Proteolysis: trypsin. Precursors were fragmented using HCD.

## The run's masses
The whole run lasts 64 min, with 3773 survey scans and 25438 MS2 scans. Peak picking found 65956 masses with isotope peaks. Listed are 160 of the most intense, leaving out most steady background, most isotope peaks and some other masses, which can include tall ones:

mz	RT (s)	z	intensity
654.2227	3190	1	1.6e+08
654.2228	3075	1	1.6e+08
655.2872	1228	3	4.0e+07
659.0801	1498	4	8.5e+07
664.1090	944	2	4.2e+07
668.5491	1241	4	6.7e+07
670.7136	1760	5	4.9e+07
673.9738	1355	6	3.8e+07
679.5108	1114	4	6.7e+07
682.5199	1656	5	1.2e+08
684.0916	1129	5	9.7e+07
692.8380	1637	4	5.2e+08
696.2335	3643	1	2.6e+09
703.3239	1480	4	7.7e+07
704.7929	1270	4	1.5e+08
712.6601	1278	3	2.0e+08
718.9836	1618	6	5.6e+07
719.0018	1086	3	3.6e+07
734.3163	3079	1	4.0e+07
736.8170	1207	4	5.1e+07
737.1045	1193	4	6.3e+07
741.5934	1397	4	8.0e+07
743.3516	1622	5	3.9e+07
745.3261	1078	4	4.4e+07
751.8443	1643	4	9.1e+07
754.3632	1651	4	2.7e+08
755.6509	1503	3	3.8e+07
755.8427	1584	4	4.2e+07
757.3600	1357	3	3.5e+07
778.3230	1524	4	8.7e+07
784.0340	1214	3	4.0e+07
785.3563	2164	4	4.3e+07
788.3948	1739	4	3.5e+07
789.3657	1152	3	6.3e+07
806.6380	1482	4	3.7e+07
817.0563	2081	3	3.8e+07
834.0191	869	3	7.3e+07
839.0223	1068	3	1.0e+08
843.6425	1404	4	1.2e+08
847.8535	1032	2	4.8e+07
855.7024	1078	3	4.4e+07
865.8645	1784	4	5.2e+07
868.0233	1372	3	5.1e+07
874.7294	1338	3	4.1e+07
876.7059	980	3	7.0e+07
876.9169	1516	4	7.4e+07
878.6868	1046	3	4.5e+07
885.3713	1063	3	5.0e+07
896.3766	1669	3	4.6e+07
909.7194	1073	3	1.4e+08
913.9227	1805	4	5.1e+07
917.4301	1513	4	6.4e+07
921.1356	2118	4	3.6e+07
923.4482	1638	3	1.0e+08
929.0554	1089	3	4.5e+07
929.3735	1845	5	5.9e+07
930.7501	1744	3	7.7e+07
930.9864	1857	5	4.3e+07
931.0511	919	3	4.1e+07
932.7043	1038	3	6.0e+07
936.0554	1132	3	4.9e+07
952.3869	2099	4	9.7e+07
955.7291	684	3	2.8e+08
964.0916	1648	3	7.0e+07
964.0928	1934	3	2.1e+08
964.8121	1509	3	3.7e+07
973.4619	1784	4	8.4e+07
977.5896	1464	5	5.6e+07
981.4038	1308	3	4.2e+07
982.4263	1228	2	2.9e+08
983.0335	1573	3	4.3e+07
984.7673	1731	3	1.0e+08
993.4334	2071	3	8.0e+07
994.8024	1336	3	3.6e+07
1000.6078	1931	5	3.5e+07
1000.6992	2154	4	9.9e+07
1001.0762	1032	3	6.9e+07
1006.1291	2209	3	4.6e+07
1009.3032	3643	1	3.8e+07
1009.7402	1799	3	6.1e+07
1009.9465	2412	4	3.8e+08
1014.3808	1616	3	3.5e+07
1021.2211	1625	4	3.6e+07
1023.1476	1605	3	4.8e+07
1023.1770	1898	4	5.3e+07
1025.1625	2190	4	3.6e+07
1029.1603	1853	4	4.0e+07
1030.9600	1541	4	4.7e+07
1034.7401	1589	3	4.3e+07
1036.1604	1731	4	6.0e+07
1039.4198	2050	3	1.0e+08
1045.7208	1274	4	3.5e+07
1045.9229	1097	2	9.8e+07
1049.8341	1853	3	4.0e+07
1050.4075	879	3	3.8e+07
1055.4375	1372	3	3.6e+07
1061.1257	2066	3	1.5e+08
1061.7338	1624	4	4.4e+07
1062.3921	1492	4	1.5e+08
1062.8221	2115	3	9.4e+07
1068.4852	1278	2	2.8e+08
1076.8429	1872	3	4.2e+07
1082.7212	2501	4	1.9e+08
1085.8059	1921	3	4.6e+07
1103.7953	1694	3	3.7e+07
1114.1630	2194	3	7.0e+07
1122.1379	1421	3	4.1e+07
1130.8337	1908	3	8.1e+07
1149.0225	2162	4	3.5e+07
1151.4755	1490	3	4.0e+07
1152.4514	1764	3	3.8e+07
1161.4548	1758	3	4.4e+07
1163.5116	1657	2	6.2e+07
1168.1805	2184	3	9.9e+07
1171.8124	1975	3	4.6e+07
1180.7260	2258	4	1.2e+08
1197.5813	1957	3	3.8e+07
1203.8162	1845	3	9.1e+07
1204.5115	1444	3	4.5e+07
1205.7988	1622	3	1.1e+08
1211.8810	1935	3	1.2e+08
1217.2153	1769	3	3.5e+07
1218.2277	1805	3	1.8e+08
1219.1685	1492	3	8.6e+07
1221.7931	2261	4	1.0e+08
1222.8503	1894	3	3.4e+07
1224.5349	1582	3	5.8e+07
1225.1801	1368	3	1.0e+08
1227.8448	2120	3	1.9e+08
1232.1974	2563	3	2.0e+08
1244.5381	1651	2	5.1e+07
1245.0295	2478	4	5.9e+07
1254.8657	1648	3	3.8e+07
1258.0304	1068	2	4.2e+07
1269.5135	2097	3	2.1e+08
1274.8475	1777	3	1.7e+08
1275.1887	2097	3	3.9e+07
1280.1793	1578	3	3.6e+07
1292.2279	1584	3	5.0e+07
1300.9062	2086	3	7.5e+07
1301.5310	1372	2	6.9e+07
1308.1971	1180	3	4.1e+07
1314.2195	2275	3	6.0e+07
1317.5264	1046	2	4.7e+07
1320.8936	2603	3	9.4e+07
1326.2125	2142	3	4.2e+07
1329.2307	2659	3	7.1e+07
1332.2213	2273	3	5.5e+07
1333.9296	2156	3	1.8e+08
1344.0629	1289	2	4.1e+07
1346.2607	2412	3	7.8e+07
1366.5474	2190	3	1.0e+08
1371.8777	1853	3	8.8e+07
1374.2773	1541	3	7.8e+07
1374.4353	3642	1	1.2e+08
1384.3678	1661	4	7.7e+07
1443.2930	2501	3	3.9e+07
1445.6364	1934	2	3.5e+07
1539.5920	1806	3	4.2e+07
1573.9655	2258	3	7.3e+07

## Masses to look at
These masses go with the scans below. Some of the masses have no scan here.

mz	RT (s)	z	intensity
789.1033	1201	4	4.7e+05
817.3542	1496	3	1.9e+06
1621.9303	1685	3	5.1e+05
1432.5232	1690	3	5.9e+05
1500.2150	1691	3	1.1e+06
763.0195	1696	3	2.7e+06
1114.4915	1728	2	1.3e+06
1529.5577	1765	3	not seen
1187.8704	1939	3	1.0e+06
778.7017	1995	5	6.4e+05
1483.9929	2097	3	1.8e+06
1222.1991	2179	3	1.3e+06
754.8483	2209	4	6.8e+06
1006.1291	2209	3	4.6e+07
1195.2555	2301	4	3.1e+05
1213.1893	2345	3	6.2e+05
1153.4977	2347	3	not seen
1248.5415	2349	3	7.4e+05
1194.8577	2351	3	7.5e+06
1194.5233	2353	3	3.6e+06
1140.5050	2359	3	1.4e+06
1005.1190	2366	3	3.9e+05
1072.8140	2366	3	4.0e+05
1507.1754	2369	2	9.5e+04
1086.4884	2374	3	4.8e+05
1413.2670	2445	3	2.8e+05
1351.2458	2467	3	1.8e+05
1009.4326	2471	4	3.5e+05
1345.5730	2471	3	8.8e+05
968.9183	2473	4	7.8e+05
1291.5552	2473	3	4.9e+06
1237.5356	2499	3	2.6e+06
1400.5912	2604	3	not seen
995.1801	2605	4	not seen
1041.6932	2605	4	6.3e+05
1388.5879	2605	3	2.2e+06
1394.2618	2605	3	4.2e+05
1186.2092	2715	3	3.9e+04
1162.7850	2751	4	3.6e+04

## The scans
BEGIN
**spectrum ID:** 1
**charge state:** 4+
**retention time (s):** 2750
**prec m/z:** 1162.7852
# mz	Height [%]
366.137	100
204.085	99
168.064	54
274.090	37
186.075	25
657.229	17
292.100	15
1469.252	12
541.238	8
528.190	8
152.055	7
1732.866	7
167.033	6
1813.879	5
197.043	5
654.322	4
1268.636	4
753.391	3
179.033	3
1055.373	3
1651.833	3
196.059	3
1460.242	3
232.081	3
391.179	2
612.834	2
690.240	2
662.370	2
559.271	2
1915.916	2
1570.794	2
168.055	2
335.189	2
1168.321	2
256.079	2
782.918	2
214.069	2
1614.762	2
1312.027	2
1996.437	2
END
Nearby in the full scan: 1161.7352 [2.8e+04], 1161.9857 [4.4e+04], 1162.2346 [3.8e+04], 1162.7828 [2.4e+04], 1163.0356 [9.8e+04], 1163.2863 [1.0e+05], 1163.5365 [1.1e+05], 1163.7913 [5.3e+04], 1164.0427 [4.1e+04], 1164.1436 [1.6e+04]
Best candidate: not identified

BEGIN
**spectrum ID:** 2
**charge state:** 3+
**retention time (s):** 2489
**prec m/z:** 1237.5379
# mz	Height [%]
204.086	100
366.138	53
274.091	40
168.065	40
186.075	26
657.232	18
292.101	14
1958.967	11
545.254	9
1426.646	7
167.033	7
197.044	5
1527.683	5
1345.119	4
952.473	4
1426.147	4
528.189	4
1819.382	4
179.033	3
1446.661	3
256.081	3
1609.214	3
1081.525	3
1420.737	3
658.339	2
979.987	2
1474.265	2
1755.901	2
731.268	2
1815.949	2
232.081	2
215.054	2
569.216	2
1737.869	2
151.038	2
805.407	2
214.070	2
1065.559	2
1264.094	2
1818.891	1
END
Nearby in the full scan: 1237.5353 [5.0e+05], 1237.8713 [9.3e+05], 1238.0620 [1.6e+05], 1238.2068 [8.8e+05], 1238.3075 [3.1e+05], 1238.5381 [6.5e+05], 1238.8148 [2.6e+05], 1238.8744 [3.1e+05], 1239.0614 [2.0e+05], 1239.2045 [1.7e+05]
Best candidate: YLGN(HexNAc5Hex4NeuAc1)ATAIFFLPDEGK, probability 90%
Ions assigned: {"545.254": "y5", "658.339": "y6", "805.407": "y7", "952.473": "y8", "1065.559": "y9", "1081.525": "b10-NH3", "168.065": "oxonium HexNAc-2H2O", "186.075": "oxonium HexNAc-H2O", "204.086": "oxonium HexNAc", "274.091": "oxonium NeuAc-H2O", "292.101": "oxonium NeuAc", "366.138": "oxonium HexHexNAc", "528.189": "oxonium Hex2HexNAc", "657.232": "oxonium HexHexNAcNeuAc", "979.987": "Y1²⁺", "1755.901": "Y0", "1958.967": "Y1"}

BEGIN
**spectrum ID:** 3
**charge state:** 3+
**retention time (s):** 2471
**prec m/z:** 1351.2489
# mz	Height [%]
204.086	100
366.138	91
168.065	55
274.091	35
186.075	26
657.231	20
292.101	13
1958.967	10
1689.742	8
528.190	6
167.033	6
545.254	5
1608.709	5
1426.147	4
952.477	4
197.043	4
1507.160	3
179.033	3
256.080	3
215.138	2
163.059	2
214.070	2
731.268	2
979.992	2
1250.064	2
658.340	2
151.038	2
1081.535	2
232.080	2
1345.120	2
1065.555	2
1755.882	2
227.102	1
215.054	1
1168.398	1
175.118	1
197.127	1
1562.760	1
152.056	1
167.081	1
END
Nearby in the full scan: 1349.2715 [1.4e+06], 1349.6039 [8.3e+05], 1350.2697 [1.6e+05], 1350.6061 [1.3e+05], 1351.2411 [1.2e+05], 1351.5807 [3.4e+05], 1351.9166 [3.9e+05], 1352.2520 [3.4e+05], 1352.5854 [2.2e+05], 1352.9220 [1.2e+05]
Best candidate: YLGNATAIFFLPDEGK with an N-glycan of about 2296 Da, composition not settled, probability 90%
Ions assigned: {"545.254": "y5", "658.340": "y6", "952.477": "y8", "1065.555": "y9", "1081.535": "b10-NH3", "168.065": "oxonium HexNAc-2H2O", "186.075": "oxonium HexNAc-H2O", "204.086": "oxonium HexNAc", "366.138": "oxonium HexHexNAc", "528.190": "oxonium Hex2HexNAc", "979.992": "Y1²⁺", "1755.882": "Y0", "1958.967": "Y1"}

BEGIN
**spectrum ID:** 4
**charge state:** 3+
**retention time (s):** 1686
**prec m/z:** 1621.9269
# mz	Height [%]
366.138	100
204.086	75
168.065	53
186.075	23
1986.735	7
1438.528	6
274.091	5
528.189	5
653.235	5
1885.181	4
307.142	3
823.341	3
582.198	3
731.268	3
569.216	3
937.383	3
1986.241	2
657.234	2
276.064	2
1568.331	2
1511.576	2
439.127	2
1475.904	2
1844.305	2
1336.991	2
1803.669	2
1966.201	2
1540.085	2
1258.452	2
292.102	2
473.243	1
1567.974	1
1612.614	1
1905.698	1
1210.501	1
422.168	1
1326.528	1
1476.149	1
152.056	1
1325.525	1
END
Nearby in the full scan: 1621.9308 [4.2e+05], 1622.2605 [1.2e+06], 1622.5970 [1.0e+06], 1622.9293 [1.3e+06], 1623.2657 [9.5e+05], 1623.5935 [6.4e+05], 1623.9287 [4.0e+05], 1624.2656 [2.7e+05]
Best candidate: C(cam)DYYGC(cam)N(HexNAc4Hex4Fuc1NeuAc2)QTADDC(cam)LNGLAC(cam)DC(cam)K with an M+2 precursor, probability 90%
Ions assigned: {"307.142": "y2", "422.168": "y3", "582.198": "y4", "653.235": "y5", "823.341": "y7", "937.383": "y8", "1210.501": "y10", "1325.525": "y11", "1511.576": "y13", "276.064": "b2", "439.127": "b3", "168.065": "oxonium HexNAc-2H2O", "186.075": "oxonium HexNAc-H2O", "204.086": "oxonium HexNAc", "274.091": "oxonium NeuAc-H2O", "292.102": "oxonium NeuAc", "366.138": "oxonium HexHexNAc", "528.189": "oxonium Hex2HexNAc", "657.234": "oxonium HexHexNAcNeuAc", "1336.991": "Y0²⁺", "1438.528": "Y1²⁺", "1326.528": "y11 iso1"}

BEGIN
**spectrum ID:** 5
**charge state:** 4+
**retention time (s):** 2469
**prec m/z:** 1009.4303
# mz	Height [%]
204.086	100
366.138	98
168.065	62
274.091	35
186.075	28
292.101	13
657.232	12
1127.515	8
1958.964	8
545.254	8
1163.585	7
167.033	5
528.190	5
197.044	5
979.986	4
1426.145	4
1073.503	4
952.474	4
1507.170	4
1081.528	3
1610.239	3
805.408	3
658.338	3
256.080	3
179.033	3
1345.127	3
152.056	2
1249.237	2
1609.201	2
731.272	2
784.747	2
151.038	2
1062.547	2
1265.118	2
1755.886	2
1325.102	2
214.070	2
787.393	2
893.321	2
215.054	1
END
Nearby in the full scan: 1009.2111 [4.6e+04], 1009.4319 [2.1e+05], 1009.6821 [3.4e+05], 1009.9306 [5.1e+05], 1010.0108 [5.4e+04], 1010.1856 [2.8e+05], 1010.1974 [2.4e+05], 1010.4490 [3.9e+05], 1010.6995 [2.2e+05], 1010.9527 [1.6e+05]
Best candidate: YLGN(HexNAc5Hex6NeuAc1)ATAIFFLPDEGK, probability 90%
Ions assigned: {"545.254": "y5", "658.338": "y6", "805.408": "y7", "952.474": "y8", "787.393": "b8-NH3", "1081.528": "b10-NH3", "168.065": "oxonium HexNAc-2H2O", "186.075": "oxonium HexNAc-H2O", "204.086": "oxonium HexNAc", "274.091": "oxonium NeuAc-H2O", "292.101": "oxonium NeuAc", "366.138": "oxonium HexHexNAc", "528.190": "oxonium Hex2HexNAc", "657.232": "oxonium HexHexNAcNeuAc", "979.986": "Y1²⁺", "1755.886": "Y0", "1958.964": "Y1"}

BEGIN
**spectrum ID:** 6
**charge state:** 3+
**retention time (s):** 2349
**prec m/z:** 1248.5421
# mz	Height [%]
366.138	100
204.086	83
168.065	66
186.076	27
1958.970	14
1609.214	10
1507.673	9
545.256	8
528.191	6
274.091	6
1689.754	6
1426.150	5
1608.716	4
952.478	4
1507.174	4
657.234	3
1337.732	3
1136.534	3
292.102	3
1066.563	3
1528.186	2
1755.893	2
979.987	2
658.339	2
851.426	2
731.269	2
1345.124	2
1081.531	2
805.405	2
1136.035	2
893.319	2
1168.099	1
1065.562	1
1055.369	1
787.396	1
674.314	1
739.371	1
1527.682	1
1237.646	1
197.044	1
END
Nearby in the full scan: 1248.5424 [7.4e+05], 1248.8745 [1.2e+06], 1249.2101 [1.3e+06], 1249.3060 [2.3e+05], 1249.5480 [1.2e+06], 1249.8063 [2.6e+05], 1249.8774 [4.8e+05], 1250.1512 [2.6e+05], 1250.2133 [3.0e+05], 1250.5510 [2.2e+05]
Best candidate: YLGNATAIFFLPDEGK plus an N-glycan near 1988 Da; its composition is open, probability 90%
Ions assigned: {"545.256": "y5", "658.339": "y6", "805.405": "y7", "952.478": "y8", "1065.562": "y9", "1237.646": "y11", "674.314": "b7-NH3", "787.396": "b8-NH3", "1081.531": "b10-NH3", "168.065": "oxonium HexNAc-2H2O", "186.076": "oxonium HexNAc-H2O", "204.086": "oxonium HexNAc", "366.138": "oxonium HexHexNAc", "528.191": "oxonium Hex2HexNAc", "979.987": "Y1²⁺", "1755.893": "Y0", "1958.970": "Y1"}

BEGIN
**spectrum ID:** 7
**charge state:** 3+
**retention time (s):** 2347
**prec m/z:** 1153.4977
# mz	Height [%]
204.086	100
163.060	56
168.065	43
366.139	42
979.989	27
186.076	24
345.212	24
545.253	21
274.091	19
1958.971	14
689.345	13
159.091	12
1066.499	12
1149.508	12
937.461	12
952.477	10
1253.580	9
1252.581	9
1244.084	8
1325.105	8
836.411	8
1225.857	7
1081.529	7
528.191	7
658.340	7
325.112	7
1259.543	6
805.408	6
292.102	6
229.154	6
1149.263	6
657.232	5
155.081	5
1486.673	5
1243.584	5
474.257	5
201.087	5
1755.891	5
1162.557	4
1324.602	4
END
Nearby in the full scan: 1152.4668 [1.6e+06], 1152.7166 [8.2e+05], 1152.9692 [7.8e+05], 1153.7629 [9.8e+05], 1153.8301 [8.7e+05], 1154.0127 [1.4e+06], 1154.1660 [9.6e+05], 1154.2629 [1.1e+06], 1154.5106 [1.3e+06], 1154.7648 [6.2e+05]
Best candidate: YLGNATAIFFLPDEGK plus an N-glycan near 1703 Da; its composition is open, probability 90%
Ions assigned: {"545.253": "y5", "658.340": "y6", "805.408": "y7", "952.477": "y8", "1081.529": "b10-NH3", "168.065": "oxonium HexNAc-2H2O", "186.076": "oxonium HexNAc-H2O", "204.086": "oxonium HexNAc", "366.139": "oxonium HexHexNAc", "528.191": "oxonium Hex2HexNAc", "979.989": "Y1²⁺", "1162.557": "Y3²⁺", "1243.584": "Y4²⁺", "1324.602": "Y5²⁺", "1755.891": "Y0", "1958.971": "Y1", "1244.084": "Y4²⁺ iso1", "1325.105": "Y5²⁺ iso1"}

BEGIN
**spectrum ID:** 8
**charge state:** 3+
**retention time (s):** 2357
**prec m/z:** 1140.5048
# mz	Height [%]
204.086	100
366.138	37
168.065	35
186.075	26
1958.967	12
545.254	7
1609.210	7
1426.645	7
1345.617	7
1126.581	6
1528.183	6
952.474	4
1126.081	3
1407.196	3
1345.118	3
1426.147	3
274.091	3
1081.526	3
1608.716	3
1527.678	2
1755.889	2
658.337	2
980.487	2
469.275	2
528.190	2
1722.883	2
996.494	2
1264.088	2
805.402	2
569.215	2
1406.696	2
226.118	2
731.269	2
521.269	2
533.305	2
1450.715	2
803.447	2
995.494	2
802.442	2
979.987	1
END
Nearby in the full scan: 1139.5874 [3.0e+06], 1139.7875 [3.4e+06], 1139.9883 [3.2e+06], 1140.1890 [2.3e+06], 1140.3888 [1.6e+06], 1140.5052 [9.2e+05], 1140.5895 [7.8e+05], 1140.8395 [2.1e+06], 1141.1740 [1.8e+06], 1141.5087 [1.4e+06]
Best candidate: YLGNATAIFFLPDEGK, glycosylated (about 1664 Da of glycan, composition uncertain), probability 90%
Ions assigned: {"545.254": "y5", "658.337": "y6", "805.402": "y7", "952.474": "y8", "1081.526": "b10-NH3", "1406.696": "b13-NH3", "168.065": "oxonium HexNAc-2H2O", "186.075": "oxonium HexNAc-H2O", "204.086": "oxonium HexNAc", "366.138": "oxonium HexHexNAc", "528.190": "oxonium Hex2HexNAc", "979.987": "Y1²⁺", "1755.889": "Y0", "1958.967": "Y1", "980.487": "Y1²⁺ iso1"}

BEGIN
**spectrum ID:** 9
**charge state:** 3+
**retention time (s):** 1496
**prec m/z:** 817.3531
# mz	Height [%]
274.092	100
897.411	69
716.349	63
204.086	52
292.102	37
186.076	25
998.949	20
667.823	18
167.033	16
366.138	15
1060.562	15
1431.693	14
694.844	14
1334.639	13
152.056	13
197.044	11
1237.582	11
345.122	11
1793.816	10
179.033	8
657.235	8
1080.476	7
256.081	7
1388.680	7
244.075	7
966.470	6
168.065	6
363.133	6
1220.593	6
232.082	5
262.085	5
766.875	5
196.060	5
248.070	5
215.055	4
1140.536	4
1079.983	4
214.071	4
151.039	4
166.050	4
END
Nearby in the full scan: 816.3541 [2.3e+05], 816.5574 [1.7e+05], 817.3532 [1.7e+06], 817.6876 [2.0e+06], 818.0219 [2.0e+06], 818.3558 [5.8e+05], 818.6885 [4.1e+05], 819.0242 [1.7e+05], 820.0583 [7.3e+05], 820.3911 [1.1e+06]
Best candidate: C(cam)TTPPPSSGPTYQC(cam)LK with O-linked sugar of composition HexNAc1Hex1NeuAc1 (+656.228 Da); the site is not settled, probability 90%
Ions assigned: {"966.470": "y8", "1140.536": "y10", "1237.582": "y11", "1334.639": "y12", "667.823": "y12²⁺", "1431.693": "y13", "716.349": "y13²⁺", "766.875": "y14²⁺", "262.085": "b2", "363.133": "b3", "244.075": "b2-H2O", "345.122": "b3-H2O", "168.065": "oxonium HexNAc-2H2O", "186.076": "oxonium HexNAc-H2O", "204.086": "oxonium HexNAc", "274.092": "oxonium NeuAc-H2O", "292.102": "oxonium NeuAc", "366.138": "oxonium HexHexNAc", "657.235": "oxonium HexHexNAcNeuAc", "897.411": "Y0²⁺", "998.949": "Y1²⁺", "1793.816": "Y0"}

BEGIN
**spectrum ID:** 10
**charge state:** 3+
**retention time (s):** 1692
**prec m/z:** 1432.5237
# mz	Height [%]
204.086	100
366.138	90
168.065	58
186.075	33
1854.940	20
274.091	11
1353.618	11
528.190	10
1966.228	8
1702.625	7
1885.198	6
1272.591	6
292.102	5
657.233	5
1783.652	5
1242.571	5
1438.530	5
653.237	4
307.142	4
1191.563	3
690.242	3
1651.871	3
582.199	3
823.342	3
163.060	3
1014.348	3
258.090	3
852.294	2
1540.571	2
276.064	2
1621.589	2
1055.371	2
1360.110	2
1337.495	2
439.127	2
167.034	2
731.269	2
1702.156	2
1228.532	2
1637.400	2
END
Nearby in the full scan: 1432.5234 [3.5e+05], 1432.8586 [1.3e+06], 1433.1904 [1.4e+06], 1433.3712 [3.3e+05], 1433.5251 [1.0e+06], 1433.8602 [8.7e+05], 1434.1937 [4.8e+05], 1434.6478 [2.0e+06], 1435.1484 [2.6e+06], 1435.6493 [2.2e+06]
Best candidate: no reliable match

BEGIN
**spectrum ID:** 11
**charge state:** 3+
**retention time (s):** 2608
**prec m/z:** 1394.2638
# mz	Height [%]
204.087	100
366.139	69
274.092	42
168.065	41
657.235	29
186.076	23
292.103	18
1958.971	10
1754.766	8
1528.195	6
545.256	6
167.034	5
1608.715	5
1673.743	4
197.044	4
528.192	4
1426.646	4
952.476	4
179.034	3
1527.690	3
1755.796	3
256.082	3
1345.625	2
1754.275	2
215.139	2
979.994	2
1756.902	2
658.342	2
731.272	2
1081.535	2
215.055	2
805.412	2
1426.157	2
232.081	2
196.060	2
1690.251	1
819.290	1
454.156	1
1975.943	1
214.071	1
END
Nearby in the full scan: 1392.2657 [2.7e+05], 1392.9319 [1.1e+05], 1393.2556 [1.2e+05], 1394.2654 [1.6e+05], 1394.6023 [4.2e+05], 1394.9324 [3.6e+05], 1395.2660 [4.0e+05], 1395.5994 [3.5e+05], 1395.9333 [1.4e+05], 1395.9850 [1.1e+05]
Best candidate: not identified

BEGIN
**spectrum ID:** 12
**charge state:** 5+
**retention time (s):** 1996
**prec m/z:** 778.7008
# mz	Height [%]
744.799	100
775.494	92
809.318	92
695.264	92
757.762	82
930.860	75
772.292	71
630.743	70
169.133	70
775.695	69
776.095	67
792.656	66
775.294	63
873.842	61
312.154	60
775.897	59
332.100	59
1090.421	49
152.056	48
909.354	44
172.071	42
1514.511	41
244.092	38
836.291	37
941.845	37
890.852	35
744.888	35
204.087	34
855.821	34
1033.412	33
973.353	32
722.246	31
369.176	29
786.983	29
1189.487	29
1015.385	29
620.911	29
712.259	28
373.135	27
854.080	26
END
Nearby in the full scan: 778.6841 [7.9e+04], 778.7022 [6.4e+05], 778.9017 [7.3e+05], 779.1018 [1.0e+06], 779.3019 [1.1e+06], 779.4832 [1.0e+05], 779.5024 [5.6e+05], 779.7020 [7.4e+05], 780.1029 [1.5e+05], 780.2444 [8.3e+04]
Best candidate: GNC(cam)FC(cam)YGHASEC(cam)APVDGFNEEVEGMVHGHC(cam)M(ox)C(cam)R, probability 90%
Ions assigned: {"836.291": "y6", "973.353": "y7", "630.743": "y10²⁺", "695.264": "y11²⁺", "744.799": "y12²⁺", "809.318": "y13²⁺", "873.842": "y14²⁺", "930.860": "y15²⁺", "620.911": "y15³⁺", "1090.421": "y18²⁺", "792.656": "y20³⁺", "172.071": "b2", "332.100": "b3", "722.246": "b12²⁺", "1514.511": "b13", "757.762": "b13²⁺", "855.821": "b15²⁺", "941.845": "b17²⁺", "1015.385": "b18²⁺", "772.292": "y6-CH4SO", "909.354": "y7-CH4SO", "775.294": "prec-NH3⁵⁺", "244.092": "int NE", "312.154": "int PVD", "369.176": "int PVDG", "373.135": "int NEE", "775.494": "prec-NH3⁵⁺ iso1", "775.695": "prec-NH3⁵⁺ iso2", "775.897": "prec-NH3⁵⁺ iso3"}

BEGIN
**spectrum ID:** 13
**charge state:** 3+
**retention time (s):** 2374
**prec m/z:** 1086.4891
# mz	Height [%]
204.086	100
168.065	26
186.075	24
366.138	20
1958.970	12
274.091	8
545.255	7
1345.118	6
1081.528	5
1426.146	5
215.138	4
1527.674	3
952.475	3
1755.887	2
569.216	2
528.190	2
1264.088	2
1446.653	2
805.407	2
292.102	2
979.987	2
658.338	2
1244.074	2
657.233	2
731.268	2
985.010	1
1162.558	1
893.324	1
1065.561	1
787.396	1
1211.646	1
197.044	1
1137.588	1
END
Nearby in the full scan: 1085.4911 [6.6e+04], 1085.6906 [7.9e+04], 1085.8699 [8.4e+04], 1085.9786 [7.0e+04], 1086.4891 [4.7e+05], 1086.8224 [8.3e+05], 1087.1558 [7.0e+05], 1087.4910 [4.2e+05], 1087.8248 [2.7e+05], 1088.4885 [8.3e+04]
Best candidate: YLGNATAIFFLPDEGK, glycosylated (about 1502 Da of glycan, composition uncertain), probability 90%
Ions assigned: {"545.255": "y5", "658.338": "y6", "805.407": "y7", "952.475": "y8", "1065.561": "y9", "1211.646": "b11", "787.396": "b8-NH3", "1081.528": "b10-NH3", "168.065": "oxonium HexNAc-2H2O", "186.075": "oxonium HexNAc-H2O", "204.086": "oxonium HexNAc", "366.138": "oxonium HexHexNAc", "528.190": "oxonium Hex2HexNAc", "979.987": "Y1²⁺", "1162.558": "Y3²⁺", "1755.887": "Y0", "1958.970": "Y1"}

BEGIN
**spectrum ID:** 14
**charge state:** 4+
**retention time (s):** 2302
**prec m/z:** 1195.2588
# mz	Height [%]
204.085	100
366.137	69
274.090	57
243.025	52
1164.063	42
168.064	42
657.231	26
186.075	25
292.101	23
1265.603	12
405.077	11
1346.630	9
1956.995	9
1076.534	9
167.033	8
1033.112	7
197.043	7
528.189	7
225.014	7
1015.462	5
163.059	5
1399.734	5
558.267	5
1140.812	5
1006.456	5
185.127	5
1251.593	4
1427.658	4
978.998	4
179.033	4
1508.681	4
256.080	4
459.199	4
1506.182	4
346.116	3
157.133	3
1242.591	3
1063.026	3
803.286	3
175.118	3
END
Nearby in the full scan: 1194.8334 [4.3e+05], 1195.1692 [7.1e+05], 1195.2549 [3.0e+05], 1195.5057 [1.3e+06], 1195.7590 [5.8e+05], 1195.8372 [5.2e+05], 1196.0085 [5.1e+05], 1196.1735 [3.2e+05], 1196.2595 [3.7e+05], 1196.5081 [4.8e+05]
Best candidate: ALLPFDNLHDDPC(cam)LLTNR plus an N-glycan near 2653 Da; its composition is open, taking the precursor as the M+1 isotope peak, probability 90%
Ions assigned: {"175.118": "y1", "185.127": "b2", "1251.593": "b11", "1508.681": "b13", "157.133": "a2", "168.064": "oxonium HexNAc-2H2O", "186.075": "oxonium HexNAc-H2O", "204.085": "oxonium HexNAc", "274.090": "oxonium NeuAc-H2O", "292.101": "oxonium NeuAc", "366.137": "oxonium HexHexNAc", "528.189": "oxonium Hex2HexNAc", "657.231": "oxonium HexHexNAcNeuAc", "1164.063": "Y1²⁺", "1265.603": "Y2²⁺", "1346.630": "Y3²⁺", "1427.658": "Y4²⁺"}

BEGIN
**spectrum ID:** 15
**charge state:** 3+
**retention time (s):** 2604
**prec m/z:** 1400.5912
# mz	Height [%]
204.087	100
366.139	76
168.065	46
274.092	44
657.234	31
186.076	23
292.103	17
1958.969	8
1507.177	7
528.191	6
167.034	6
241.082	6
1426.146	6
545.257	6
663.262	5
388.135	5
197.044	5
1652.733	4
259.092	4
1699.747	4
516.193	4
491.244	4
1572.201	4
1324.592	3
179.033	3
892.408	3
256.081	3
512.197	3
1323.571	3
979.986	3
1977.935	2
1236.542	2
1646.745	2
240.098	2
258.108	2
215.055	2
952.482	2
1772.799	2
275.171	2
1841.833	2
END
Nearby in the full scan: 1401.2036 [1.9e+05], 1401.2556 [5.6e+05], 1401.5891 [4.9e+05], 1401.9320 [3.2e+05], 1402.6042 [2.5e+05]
Best candidate: no reliable match

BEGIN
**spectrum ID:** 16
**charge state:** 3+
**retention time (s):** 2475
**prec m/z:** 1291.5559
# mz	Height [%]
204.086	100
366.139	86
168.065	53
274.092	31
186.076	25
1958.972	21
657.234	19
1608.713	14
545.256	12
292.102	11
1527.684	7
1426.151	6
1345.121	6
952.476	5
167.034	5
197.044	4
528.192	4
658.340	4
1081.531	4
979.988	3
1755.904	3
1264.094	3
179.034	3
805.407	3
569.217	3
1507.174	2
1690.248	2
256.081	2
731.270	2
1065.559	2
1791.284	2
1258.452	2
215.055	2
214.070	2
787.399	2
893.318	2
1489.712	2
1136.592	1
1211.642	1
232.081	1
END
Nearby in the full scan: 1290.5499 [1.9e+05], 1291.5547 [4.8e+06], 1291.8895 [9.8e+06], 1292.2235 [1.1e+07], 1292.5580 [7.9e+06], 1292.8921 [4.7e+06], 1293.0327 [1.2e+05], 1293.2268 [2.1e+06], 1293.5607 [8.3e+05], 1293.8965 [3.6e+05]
Best candidate: YLGN(HexNAc5Hex5NeuAc1)ATAIFFLPDEGK, probability 90%
Ions assigned: {"545.256": "y5", "658.340": "y6", "805.407": "y7", "952.476": "y8", "1065.559": "y9", "1136.592": "y10", "1211.642": "b11", "787.399": "b8-NH3", "1081.531": "b10-NH3", "168.065": "oxonium HexNAc-2H2O", "186.076": "oxonium HexNAc-H2O", "204.086": "oxonium HexNAc", "274.092": "oxonium NeuAc-H2O", "292.102": "oxonium NeuAc", "366.139": "oxonium HexHexNAc", "528.192": "oxonium Hex2HexNAc", "657.234": "oxonium HexHexNAcNeuAc", "979.988": "Y1²⁺", "1755.904": "Y0", "1958.972": "Y1"}

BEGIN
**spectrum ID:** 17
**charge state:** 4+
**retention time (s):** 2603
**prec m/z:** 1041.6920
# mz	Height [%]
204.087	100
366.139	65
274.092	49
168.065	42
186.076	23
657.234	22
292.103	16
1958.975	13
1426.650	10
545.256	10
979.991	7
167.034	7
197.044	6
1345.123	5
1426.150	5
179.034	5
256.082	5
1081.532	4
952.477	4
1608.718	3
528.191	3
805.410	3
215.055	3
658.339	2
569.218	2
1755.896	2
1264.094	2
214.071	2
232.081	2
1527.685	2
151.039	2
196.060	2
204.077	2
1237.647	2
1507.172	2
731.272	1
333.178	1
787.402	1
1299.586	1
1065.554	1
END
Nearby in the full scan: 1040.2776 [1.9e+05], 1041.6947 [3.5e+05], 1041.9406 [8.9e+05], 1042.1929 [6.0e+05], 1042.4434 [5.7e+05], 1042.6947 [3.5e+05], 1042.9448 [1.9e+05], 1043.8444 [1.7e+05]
Best candidate: YLGN(HexNAc5Hex5NeuAc2)ATAIFFLPDEGK, probability 90%
Ions assigned: {"333.178": "y3", "545.256": "y5", "658.339": "y6", "805.410": "y7", "952.477": "y8", "1065.554": "y9", "1237.647": "y11", "787.402": "b8-NH3", "1081.532": "b10-NH3", "168.065": "oxonium HexNAc-2H2O", "186.076": "oxonium HexNAc-H2O", "204.087": "oxonium HexNAc", "274.092": "oxonium NeuAc-H2O", "292.103": "oxonium NeuAc", "366.139": "oxonium HexHexNAc", "528.191": "oxonium Hex2HexNAc", "657.234": "oxonium HexHexNAcNeuAc", "979.991": "Y1²⁺", "1755.896": "Y0", "1958.975": "Y1"}

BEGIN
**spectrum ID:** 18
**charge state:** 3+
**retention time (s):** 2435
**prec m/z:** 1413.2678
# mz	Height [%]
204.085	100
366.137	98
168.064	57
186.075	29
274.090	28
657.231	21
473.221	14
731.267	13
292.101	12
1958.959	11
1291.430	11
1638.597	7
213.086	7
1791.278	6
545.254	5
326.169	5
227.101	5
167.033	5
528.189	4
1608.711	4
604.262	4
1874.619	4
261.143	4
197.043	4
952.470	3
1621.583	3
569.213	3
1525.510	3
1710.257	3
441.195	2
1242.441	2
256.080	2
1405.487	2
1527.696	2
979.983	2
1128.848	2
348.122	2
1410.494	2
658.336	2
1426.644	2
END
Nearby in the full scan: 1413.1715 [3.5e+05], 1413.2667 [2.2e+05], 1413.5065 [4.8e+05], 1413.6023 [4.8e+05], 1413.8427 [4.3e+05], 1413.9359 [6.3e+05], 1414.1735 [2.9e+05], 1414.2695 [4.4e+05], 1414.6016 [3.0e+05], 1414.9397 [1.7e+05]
Best candidate: no reliable match

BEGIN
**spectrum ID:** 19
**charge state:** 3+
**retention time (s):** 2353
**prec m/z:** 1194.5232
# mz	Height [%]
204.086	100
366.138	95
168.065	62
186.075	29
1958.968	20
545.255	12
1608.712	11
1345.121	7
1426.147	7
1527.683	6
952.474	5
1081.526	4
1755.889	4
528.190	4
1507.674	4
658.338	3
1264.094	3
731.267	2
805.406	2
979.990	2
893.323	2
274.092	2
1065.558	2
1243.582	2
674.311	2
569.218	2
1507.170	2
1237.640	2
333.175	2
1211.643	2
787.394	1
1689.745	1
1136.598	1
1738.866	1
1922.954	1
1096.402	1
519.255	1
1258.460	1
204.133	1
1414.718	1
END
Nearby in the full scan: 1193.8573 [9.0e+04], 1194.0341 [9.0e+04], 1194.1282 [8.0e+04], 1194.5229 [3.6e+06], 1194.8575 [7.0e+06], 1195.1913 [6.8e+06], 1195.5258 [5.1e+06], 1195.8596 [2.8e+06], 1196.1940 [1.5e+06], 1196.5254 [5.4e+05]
Best candidate: YLGN(HexNAc5Hex5)ATAIFFLPDEGK, probability 90%
Ions assigned: {"204.133": "y2", "333.175": "y3", "545.255": "y5", "658.338": "y6", "805.406": "y7", "952.474": "y8", "1065.558": "y9", "1136.598": "y10", "1237.640": "y11", "519.255": "b5", "1211.643": "b11", "674.311": "b7-NH3", "787.394": "b8-NH3", "1081.526": "b10-NH3", "168.065": "oxonium HexNAc-2H2O", "186.075": "oxonium HexNAc-H2O", "204.086": "oxonium HexNAc", "366.138": "oxonium HexHexNAc", "528.190": "oxonium Hex2HexNAc", "979.990": "Y1²⁺", "1243.582": "Y4²⁺", "1755.889": "Y0", "1958.968": "Y1"}

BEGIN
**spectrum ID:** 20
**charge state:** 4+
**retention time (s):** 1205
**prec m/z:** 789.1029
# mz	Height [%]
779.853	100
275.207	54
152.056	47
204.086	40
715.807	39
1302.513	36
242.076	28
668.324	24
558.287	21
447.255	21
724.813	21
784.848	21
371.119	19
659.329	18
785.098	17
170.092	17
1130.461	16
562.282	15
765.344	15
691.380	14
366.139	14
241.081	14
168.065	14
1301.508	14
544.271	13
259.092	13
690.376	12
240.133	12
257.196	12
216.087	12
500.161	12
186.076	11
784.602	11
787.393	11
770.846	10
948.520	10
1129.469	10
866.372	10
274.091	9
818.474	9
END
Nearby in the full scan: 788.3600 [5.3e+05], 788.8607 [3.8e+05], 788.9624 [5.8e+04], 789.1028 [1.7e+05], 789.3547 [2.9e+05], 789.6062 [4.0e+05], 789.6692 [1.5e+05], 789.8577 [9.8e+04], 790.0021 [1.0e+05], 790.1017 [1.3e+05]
Best candidate: EEEKM(ox)QVDQEEPHVEEQQQQTPAENK, probability 60%
Ions assigned: {"558.287": "y5", "659.329": "y6", "787.393": "y7", "259.092": "b2", "241.081": "b2-H2O", "784.602": "prec-H2O⁴⁺", "784.848": "prec-NH3⁴⁺", "785.098": "prec-NH3⁴⁺ iso1"}

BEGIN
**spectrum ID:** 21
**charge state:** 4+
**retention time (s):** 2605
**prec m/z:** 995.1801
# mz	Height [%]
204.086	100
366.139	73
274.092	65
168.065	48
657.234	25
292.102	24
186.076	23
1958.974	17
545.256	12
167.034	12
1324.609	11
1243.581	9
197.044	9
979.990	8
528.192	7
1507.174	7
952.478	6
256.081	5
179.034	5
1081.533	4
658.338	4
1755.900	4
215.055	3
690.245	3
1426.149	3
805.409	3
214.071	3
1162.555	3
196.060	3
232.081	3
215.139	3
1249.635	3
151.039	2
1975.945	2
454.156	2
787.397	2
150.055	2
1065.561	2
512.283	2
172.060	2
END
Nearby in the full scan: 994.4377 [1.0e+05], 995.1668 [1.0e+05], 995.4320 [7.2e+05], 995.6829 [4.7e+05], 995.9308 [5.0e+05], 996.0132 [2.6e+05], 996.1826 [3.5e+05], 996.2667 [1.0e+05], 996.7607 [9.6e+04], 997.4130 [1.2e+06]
Best candidate: YLGNATAIFFLPDEGK with an N-glycan of about 2222 Da, composition not settled, probability 90%
Ions assigned: {"545.256": "y5", "658.338": "y6", "805.409": "y7", "952.478": "y8", "1065.561": "y9", "787.397": "b8-NH3", "1081.533": "b10-NH3", "168.065": "oxonium HexNAc-2H2O", "186.076": "oxonium HexNAc-H2O", "204.086": "oxonium HexNAc", "274.092": "oxonium NeuAc-H2O", "292.102": "oxonium NeuAc", "366.139": "oxonium HexHexNAc", "528.192": "oxonium Hex2HexNAc", "657.234": "oxonium HexHexNAcNeuAc", "979.990": "Y1²⁺", "1162.555": "Y3²⁺", "1243.581": "Y4²⁺", "1324.609": "Y5²⁺", "1755.900": "Y0", "1958.974": "Y1"}

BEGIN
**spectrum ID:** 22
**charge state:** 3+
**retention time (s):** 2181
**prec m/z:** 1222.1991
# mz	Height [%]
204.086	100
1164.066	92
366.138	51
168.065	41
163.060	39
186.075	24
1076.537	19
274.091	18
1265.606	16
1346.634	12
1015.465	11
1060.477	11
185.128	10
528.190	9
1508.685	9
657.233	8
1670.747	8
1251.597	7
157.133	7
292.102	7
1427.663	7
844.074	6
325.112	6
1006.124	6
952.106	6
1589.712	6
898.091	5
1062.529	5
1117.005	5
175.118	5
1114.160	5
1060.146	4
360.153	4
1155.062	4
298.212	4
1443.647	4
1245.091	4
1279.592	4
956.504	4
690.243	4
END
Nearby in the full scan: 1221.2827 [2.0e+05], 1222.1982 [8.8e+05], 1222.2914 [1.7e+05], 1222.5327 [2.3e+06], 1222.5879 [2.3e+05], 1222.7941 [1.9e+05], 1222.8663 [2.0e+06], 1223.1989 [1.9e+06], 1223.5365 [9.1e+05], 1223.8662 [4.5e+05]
Best candidate: ALLPFDNLHDDPC(cam)LLTNR with an N-glycan of about 1541 Da, composition not settled, probability 90%
Ions assigned: {"175.118": "y1", "185.128": "b2", "298.212": "b3", "1251.597": "b11", "1508.685": "b13", "157.133": "a2", "168.065": "oxonium HexNAc-2H2O", "186.075": "oxonium HexNAc-H2O", "204.086": "oxonium HexNAc", "366.138": "oxonium HexHexNAc", "528.190": "oxonium Hex2HexNAc", "844.074": "Y2³⁺", "898.091": "Y3³⁺", "952.106": "Y4³⁺", "1006.124": "Y5³⁺", "1062.529": "Y0²⁺", "1164.066": "Y1²⁺", "1265.606": "Y2²⁺", "1346.634": "Y3²⁺", "1427.663": "Y4²⁺", "360.153": "int PFD"}

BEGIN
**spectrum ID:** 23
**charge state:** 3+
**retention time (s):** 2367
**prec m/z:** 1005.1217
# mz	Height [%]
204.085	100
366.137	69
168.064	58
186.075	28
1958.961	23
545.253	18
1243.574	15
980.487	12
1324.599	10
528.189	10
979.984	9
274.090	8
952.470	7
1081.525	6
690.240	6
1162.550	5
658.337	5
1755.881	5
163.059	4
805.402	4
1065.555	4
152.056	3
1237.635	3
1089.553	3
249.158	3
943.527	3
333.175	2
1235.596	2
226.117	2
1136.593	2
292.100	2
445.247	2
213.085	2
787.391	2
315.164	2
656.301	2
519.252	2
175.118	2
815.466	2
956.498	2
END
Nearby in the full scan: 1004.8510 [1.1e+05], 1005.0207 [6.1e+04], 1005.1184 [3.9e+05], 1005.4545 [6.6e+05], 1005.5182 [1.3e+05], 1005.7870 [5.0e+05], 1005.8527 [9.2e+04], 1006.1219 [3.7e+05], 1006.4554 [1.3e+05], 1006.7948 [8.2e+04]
Best candidate: YLGNATAIFFLPDEGK carrying about 1257 Da of N-glycan of unsettled composition, probability 90%
Ions assigned: {"333.175": "y3", "545.253": "y5", "658.337": "y6", "805.402": "y7", "952.470": "y8", "1065.555": "y9", "1136.593": "y10", "1237.635": "y11", "519.252": "b5", "315.164": "y3-H2O", "787.391": "b8-NH3", "1081.525": "b10-NH3", "249.158": "a2", "168.064": "oxonium HexNAc-2H2O", "186.075": "oxonium HexNAc-H2O", "204.085": "oxonium HexNAc", "366.137": "oxonium HexHexNAc", "528.189": "oxonium Hex2HexNAc", "979.984": "Y1²⁺", "1162.550": "Y3²⁺", "1243.574": "Y4²⁺", "1324.599": "Y5²⁺", "1755.881": "Y0", "1958.961": "Y1", "213.085": "int PD", "980.487": "Y1²⁺ iso1"}

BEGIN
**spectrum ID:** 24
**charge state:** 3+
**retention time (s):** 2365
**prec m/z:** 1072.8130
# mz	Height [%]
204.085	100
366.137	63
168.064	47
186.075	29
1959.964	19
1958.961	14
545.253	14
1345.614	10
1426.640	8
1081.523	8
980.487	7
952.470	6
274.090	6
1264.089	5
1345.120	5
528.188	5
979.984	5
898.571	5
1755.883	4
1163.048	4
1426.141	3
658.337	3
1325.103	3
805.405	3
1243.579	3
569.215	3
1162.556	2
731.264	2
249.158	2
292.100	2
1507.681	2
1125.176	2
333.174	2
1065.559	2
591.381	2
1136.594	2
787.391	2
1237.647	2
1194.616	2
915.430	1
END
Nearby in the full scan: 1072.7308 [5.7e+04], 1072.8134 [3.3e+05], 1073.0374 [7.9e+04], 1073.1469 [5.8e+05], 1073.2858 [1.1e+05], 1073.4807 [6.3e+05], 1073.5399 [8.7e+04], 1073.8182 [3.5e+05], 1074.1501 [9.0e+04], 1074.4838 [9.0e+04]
Best candidate: YLGNATAIFFLPDEGK plus an N-glycan near 1461 Da; its composition is open, probability 90%
Ions assigned: {"333.174": "y3", "545.253": "y5", "658.337": "y6", "805.405": "y7", "952.470": "y8", "1065.559": "y9", "1136.594": "y10", "1237.647": "y11", "787.391": "b8-NH3", "1081.523": "b10-NH3", "1194.616": "b11-NH3", "249.158": "a2", "168.064": "oxonium HexNAc-2H2O", "186.075": "oxonium HexNAc-H2O", "204.085": "oxonium HexNAc", "366.137": "oxonium HexHexNAc", "528.188": "oxonium Hex2HexNAc", "979.984": "Y1²⁺", "1162.556": "Y3²⁺", "1243.579": "Y4²⁺", "1755.883": "Y0", "1958.961": "Y1", "980.487": "Y1²⁺ iso1", "1163.048": "Y3²⁺ iso1", "1959.964": "Y1 iso1"}

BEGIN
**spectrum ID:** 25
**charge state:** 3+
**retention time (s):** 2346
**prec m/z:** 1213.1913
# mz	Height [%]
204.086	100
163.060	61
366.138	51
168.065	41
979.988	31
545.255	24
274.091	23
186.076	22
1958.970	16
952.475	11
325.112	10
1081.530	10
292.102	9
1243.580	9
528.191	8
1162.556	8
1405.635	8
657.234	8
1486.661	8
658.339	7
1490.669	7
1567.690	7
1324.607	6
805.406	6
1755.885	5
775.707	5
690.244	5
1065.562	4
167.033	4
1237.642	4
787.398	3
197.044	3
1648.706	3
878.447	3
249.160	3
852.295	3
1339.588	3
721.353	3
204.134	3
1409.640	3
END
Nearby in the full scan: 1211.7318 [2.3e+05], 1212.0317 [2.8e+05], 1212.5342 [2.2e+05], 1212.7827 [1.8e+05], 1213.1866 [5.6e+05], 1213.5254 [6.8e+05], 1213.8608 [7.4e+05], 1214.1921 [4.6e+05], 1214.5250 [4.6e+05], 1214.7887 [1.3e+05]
Best candidate: YLGNATAIFFLPDEGK with an N-glycan of about 1882 Da, composition not settled, probability 90%
Ions assigned: {"204.134": "y2", "545.255": "y5", "658.339": "y6", "805.406": "y7", "952.475": "y8", "1065.562": "y9", "1237.642": "y11", "787.398": "b8-NH3", "1081.530": "b10-NH3", "249.160": "a2", "168.065": "oxonium HexNAc-2H2O", "186.076": "oxonium HexNAc-H2O", "204.086": "oxonium HexNAc", "274.091": "oxonium NeuAc-H2O", "292.102": "oxonium NeuAc", "366.138": "oxonium HexHexNAc", "528.191": "oxonium Hex2HexNAc", "657.234": "oxonium HexHexNAcNeuAc", "721.353": "Y2³⁺", "878.447": "Y0²⁺", "979.988": "Y1²⁺", "1162.556": "Y3²⁺", "1243.580": "Y4²⁺", "1324.607": "Y5²⁺", "1755.885": "Y0", "1958.970": "Y1"}

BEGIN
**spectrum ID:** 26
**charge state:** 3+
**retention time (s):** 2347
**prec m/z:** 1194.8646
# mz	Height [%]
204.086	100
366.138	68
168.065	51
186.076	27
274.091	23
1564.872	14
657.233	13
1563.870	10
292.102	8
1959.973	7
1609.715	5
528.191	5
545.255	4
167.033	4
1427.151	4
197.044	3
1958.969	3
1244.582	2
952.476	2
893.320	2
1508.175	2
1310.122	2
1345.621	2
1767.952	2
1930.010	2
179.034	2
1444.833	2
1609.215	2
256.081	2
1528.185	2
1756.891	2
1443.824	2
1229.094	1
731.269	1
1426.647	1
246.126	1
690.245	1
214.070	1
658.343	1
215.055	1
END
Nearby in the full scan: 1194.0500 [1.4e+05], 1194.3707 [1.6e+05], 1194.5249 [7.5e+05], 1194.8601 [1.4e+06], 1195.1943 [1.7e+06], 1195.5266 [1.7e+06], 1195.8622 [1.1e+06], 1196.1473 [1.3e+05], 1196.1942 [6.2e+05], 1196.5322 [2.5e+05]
Best candidate: not identified

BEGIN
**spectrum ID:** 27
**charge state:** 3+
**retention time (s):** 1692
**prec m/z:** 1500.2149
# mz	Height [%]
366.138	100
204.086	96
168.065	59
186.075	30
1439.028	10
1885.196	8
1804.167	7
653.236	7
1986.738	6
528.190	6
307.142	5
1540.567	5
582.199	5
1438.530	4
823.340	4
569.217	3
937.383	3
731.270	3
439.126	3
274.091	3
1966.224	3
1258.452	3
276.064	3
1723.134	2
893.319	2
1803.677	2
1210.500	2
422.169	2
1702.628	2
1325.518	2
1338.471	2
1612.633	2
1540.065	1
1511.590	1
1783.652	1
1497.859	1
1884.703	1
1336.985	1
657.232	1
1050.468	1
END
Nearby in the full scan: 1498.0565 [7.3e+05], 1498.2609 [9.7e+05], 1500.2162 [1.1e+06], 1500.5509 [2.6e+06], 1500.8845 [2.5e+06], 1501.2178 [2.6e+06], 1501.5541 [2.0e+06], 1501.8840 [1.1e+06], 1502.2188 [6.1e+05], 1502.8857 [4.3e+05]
Best candidate: C(cam)DYYGC(cam)N(HexNAc5Hex5)QTADDC(cam)LNGLAC(cam)DC(cam)K, probability 90%
Ions assigned: {"307.142": "y2", "422.169": "y3", "582.199": "y4", "653.236": "y5", "823.340": "y7", "937.383": "y8", "1050.468": "y9", "1210.500": "y10", "1325.518": "y11", "1511.590": "y13", "1612.633": "y14", "276.064": "b2", "439.126": "b3", "168.065": "oxonium HexNAc-2H2O", "186.075": "oxonium HexNAc-H2O", "204.086": "oxonium HexNAc", "366.138": "oxonium HexHexNAc", "528.190": "oxonium Hex2HexNAc", "1336.985": "Y0²⁺", "1438.530": "Y1²⁺", "1540.065": "Y2²⁺", "1439.028": "Y1²⁺ iso1", "1540.567": "Y2²⁺ iso1"}

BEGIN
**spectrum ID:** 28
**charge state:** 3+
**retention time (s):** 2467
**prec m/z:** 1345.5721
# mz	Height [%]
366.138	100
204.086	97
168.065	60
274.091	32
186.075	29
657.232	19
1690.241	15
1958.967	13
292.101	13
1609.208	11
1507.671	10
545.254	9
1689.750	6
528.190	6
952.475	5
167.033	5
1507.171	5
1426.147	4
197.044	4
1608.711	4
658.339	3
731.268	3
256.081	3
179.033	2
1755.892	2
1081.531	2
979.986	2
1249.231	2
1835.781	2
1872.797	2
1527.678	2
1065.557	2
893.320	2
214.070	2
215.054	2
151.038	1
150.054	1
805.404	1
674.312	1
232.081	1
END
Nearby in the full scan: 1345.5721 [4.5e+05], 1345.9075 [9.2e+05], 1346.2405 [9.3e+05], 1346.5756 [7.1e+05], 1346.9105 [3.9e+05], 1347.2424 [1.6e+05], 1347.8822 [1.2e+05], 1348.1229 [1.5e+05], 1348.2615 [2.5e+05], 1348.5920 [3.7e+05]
Best candidate: YLGN(HexNAc5Hex6NeuAc1)ATAIFFLPDEGK, probability 90%
Ions assigned: {"545.254": "y5", "658.339": "y6", "805.404": "y7", "952.475": "y8", "1065.557": "y9", "674.312": "b7-NH3", "1081.531": "b10-NH3", "168.065": "oxonium HexNAc-2H2O", "186.075": "oxonium HexNAc-H2O", "204.086": "oxonium HexNAc", "274.091": "oxonium NeuAc-H2O", "292.101": "oxonium NeuAc", "366.138": "oxonium HexHexNAc", "528.190": "oxonium Hex2HexNAc", "657.232": "oxonium HexHexNAcNeuAc", "979.986": "Y1²⁺", "1755.892": "Y0", "1958.967": "Y1"}

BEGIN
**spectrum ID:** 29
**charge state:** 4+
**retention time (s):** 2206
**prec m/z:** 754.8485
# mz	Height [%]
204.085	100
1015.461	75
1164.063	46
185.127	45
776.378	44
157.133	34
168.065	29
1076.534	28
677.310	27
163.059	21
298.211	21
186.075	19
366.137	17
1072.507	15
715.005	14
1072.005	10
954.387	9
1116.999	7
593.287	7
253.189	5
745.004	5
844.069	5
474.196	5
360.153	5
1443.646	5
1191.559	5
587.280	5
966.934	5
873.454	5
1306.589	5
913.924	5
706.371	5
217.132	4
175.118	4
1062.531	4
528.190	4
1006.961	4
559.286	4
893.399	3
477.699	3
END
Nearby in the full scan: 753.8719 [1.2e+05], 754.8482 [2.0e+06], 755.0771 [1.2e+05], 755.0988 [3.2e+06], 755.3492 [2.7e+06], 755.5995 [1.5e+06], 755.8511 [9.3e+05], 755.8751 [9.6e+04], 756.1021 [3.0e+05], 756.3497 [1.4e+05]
Best candidate: ALLPFDNLHDDPC(cam)LLTN(HexNAc2Hex3)R, probability 90%
Ions assigned: {"175.118": "y1", "873.454": "y7", "913.924": "y15²⁺", "185.127": "b2", "298.211": "b3", "157.133": "a2", "168.065": "oxonium HexNAc-2H2O", "186.075": "oxonium HexNAc-H2O", "204.085": "oxonium HexNAc", "366.137": "oxonium HexHexNAc", "528.190": "oxonium Hex2HexNAc", "776.378": "Y1³⁺", "844.069": "Y2³⁺", "1062.531": "Y0²⁺", "1164.063": "Y1²⁺", "360.153": "int PFD", "474.196": "int PFDN", "587.280": "int PFDNL"}

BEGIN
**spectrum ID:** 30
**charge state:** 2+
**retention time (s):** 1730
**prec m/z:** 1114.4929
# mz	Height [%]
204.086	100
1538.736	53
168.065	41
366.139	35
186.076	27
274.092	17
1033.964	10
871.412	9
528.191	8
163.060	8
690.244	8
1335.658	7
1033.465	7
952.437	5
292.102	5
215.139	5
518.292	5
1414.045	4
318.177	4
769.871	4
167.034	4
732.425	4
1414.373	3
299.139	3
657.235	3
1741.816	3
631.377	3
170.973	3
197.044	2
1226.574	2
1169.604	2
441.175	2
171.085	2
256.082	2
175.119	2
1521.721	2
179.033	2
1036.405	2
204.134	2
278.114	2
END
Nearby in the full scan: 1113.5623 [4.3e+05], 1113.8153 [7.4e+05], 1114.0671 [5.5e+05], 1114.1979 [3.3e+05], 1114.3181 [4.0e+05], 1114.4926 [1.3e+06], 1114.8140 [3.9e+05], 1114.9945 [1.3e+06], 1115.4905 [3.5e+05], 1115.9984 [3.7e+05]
Best candidate: YYNYTLSINGK carrying about 892 Da of N-glycan of unsettled composition, probability 90%
Ions assigned: {"204.134": "y2", "318.177": "y3", "518.292": "y5", "631.377": "y6", "732.425": "y7", "441.175": "b3", "299.139": "a2", "168.065": "oxonium HexNAc-2H2O", "186.076": "oxonium HexNAc-H2O", "204.086": "oxonium HexNAc", "366.139": "oxonium HexHexNAc", "528.191": "oxonium Hex2HexNAc", "769.871": "Y1²⁺", "871.412": "Y2²⁺", "952.437": "Y3²⁺", "1033.465": "Y4²⁺", "1335.658": "Y0", "1538.736": "Y1", "1741.816": "Y2", "215.139": "int TL", "278.114": "int YN", "1033.964": "Y4²⁺ iso1"}

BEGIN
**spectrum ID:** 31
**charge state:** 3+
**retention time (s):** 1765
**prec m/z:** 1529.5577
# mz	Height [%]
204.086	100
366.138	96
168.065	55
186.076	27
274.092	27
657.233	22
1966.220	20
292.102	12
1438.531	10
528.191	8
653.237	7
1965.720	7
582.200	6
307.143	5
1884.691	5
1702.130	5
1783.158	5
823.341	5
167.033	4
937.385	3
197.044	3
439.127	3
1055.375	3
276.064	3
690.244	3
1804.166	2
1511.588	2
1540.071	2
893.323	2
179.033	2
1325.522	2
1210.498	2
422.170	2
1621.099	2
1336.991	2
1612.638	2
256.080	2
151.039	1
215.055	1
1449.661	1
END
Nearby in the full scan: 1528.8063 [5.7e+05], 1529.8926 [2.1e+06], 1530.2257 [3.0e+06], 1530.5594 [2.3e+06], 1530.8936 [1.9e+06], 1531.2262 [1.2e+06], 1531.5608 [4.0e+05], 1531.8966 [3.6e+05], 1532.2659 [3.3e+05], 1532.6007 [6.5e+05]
Best candidate: C(cam)DYYGC(cam)N(HexNAc4Hex5NeuAc1)QTADDC(cam)LNGLAC(cam)DC(cam)K, probability 90%
Ions assigned: {"307.143": "y2", "422.170": "y3", "582.200": "y4", "653.237": "y5", "823.341": "y7", "937.385": "y8", "1210.498": "y10", "1325.522": "y11", "1511.588": "y13", "1612.638": "y14", "276.064": "b2", "439.127": "b3", "168.065": "oxonium HexNAc-2H2O", "186.076": "oxonium HexNAc-H2O", "204.086": "oxonium HexNAc", "274.092": "oxonium NeuAc-H2O", "292.102": "oxonium NeuAc", "366.138": "oxonium HexHexNAc", "528.191": "oxonium Hex2HexNAc", "657.233": "oxonium HexHexNAcNeuAc", "1336.991": "Y0²⁺", "1438.531": "Y1²⁺", "1540.071": "Y2²⁺", "1621.099": "Y3²⁺", "1702.130": "Y4²⁺", "1783.158": "Y5²⁺"}

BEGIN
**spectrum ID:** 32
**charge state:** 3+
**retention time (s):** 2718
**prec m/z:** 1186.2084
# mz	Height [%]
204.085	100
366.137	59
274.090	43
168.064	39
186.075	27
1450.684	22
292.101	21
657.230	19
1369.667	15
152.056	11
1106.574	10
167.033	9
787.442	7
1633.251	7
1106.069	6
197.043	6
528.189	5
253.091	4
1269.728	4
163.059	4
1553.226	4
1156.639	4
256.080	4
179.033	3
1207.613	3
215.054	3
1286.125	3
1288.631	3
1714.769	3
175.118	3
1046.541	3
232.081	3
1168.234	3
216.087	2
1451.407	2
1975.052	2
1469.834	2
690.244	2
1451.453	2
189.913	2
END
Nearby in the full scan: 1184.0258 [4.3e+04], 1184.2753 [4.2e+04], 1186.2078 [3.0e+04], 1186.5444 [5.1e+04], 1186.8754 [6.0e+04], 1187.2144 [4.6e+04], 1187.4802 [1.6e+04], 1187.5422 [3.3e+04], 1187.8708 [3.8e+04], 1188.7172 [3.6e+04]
Best candidate: DHN(HexNAc3Hex4NeuAc1)ATSILQQLPLLSAMR, probability 90%
Ions assigned: {"175.118": "y1", "787.442": "y7", "1156.639": "y10", "1269.728": "y11", "1469.834": "y13", "253.091": "b2", "168.064": "oxonium HexNAc-2H2O", "186.075": "oxonium HexNAc-H2O", "204.085": "oxonium HexNAc", "274.090": "oxonium NeuAc-H2O", "292.101": "oxonium NeuAc", "366.137": "oxonium HexHexNAc", "528.189": "oxonium Hex2HexNAc", "657.230": "oxonium HexHexNAcNeuAc", "1106.069": "Y1²⁺", "1207.613": "Y2²⁺", "1288.631": "Y3²⁺", "1369.667": "Y4²⁺", "1450.684": "Y5²⁺", "1106.574": "Y1²⁺ iso1"}

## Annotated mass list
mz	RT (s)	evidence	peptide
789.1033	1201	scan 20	EEEKM(ox)QVDQEEPHVEEQQQQTPAENK (uncertain)
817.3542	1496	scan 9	C(cam)TTPPPSSGPTYQC(cam)LK with O-linked sugar of composition HexNAc1Hex1NeuAc1 (+656.228 Da); the site is not settled
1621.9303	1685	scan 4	C(cam)DYYGC(cam)N(HexNAc4Hex4Fuc1NeuAc2)QTADDC(cam)LNGLAC(cam)DC(cam)K with an M+2 precursor
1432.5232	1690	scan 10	unlabelled
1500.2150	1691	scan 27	C(cam)DYYGC(cam)N(HexNAc5Hex5)QTADDC(cam)LNGLAC(cam)DC(cam)K
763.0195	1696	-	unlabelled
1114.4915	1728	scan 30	YYNYTLSINGK with an N-glycan of about 892 Da, composition not settled
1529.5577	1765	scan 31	C(cam)DYYGC(cam)N(HexNAc4Hex5NeuAc1)QTADDC(cam)LNGLAC(cam)DC(cam)K
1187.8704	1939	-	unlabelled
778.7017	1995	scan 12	GNC(cam)FC(cam)YGHASEC(cam)APVDGFNEEVEGMVHGHC(cam)M(ox)C(cam)R
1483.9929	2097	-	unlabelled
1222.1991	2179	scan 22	ALLPFDNLHDDPC(cam)LLTNR plus an N-glycan near 1541 Da; its composition is open
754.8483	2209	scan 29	ALLPFDNLHDDPC(cam)LLTN(HexNAc2Hex3)R
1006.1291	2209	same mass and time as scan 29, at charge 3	ALLPFDNLHDDPC(cam)LLTN(HexNAc2Hex3)R
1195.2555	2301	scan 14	ALLPFDNLHDDPC(cam)LLTNR, glycosylated (about 2653 Da of glycan, composition uncertain), taking the precursor as the M+1 isotope peak
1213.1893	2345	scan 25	YLGNATAIFFLPDEGK plus an N-glycan near 1882 Da; its composition is open
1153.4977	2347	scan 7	YLGNATAIFFLPDEGK carrying about 1703 Da of N-glycan of unsettled composition
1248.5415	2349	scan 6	YLGNATAIFFLPDEGK with an N-glycan of about 1988 Da, composition not settled
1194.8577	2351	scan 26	unlabelled
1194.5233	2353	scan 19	YLGN(HexNAc5Hex5)ATAIFFLPDEGK
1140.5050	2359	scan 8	YLGNATAIFFLPDEGK, glycosylated (about 1664 Da of glycan, composition uncertain)
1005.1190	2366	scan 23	YLGNATAIFFLPDEGK with an N-glycan of about 1257 Da, composition not settled
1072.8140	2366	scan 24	YLGNATAIFFLPDEGK with an N-glycan of about 1461 Da, composition not settled
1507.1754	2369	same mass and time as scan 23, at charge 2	YLGNATAIFFLPDEGK, glycosylated (about 1257 Da of glycan, composition uncertain)
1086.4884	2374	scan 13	YLGNATAIFFLPDEGK with an N-glycan of about 1502 Da, composition not settled
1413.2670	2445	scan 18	unlabelled
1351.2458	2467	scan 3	YLGNATAIFFLPDEGK plus an N-glycan near 2296 Da; its composition is open
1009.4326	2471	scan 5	YLGN(HexNAc5Hex6NeuAc1)ATAIFFLPDEGK
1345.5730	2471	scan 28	YLGN(HexNAc5Hex6NeuAc1)ATAIFFLPDEGK
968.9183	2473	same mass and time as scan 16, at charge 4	YLGN(HexNAc5Hex5NeuAc1)ATAIFFLPDEGK
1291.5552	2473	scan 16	YLGN(HexNAc5Hex5NeuAc1)ATAIFFLPDEGK
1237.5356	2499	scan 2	YLGN(HexNAc5Hex4NeuAc1)ATAIFFLPDEGK
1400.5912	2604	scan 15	unlabelled
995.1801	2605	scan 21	YLGNATAIFFLPDEGK, glycosylated (about 2222 Da of glycan, composition uncertain)
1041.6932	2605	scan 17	YLGN(HexNAc5Hex5NeuAc2)ATAIFFLPDEGK
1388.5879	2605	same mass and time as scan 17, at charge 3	YLGN(HexNAc5Hex5NeuAc2)ATAIFFLPDEGK
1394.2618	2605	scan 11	unlabelled
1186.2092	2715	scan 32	DHN(HexNAc3Hex4NeuAc1)ATSILQQLPLLSAMR
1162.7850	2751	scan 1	unlabelled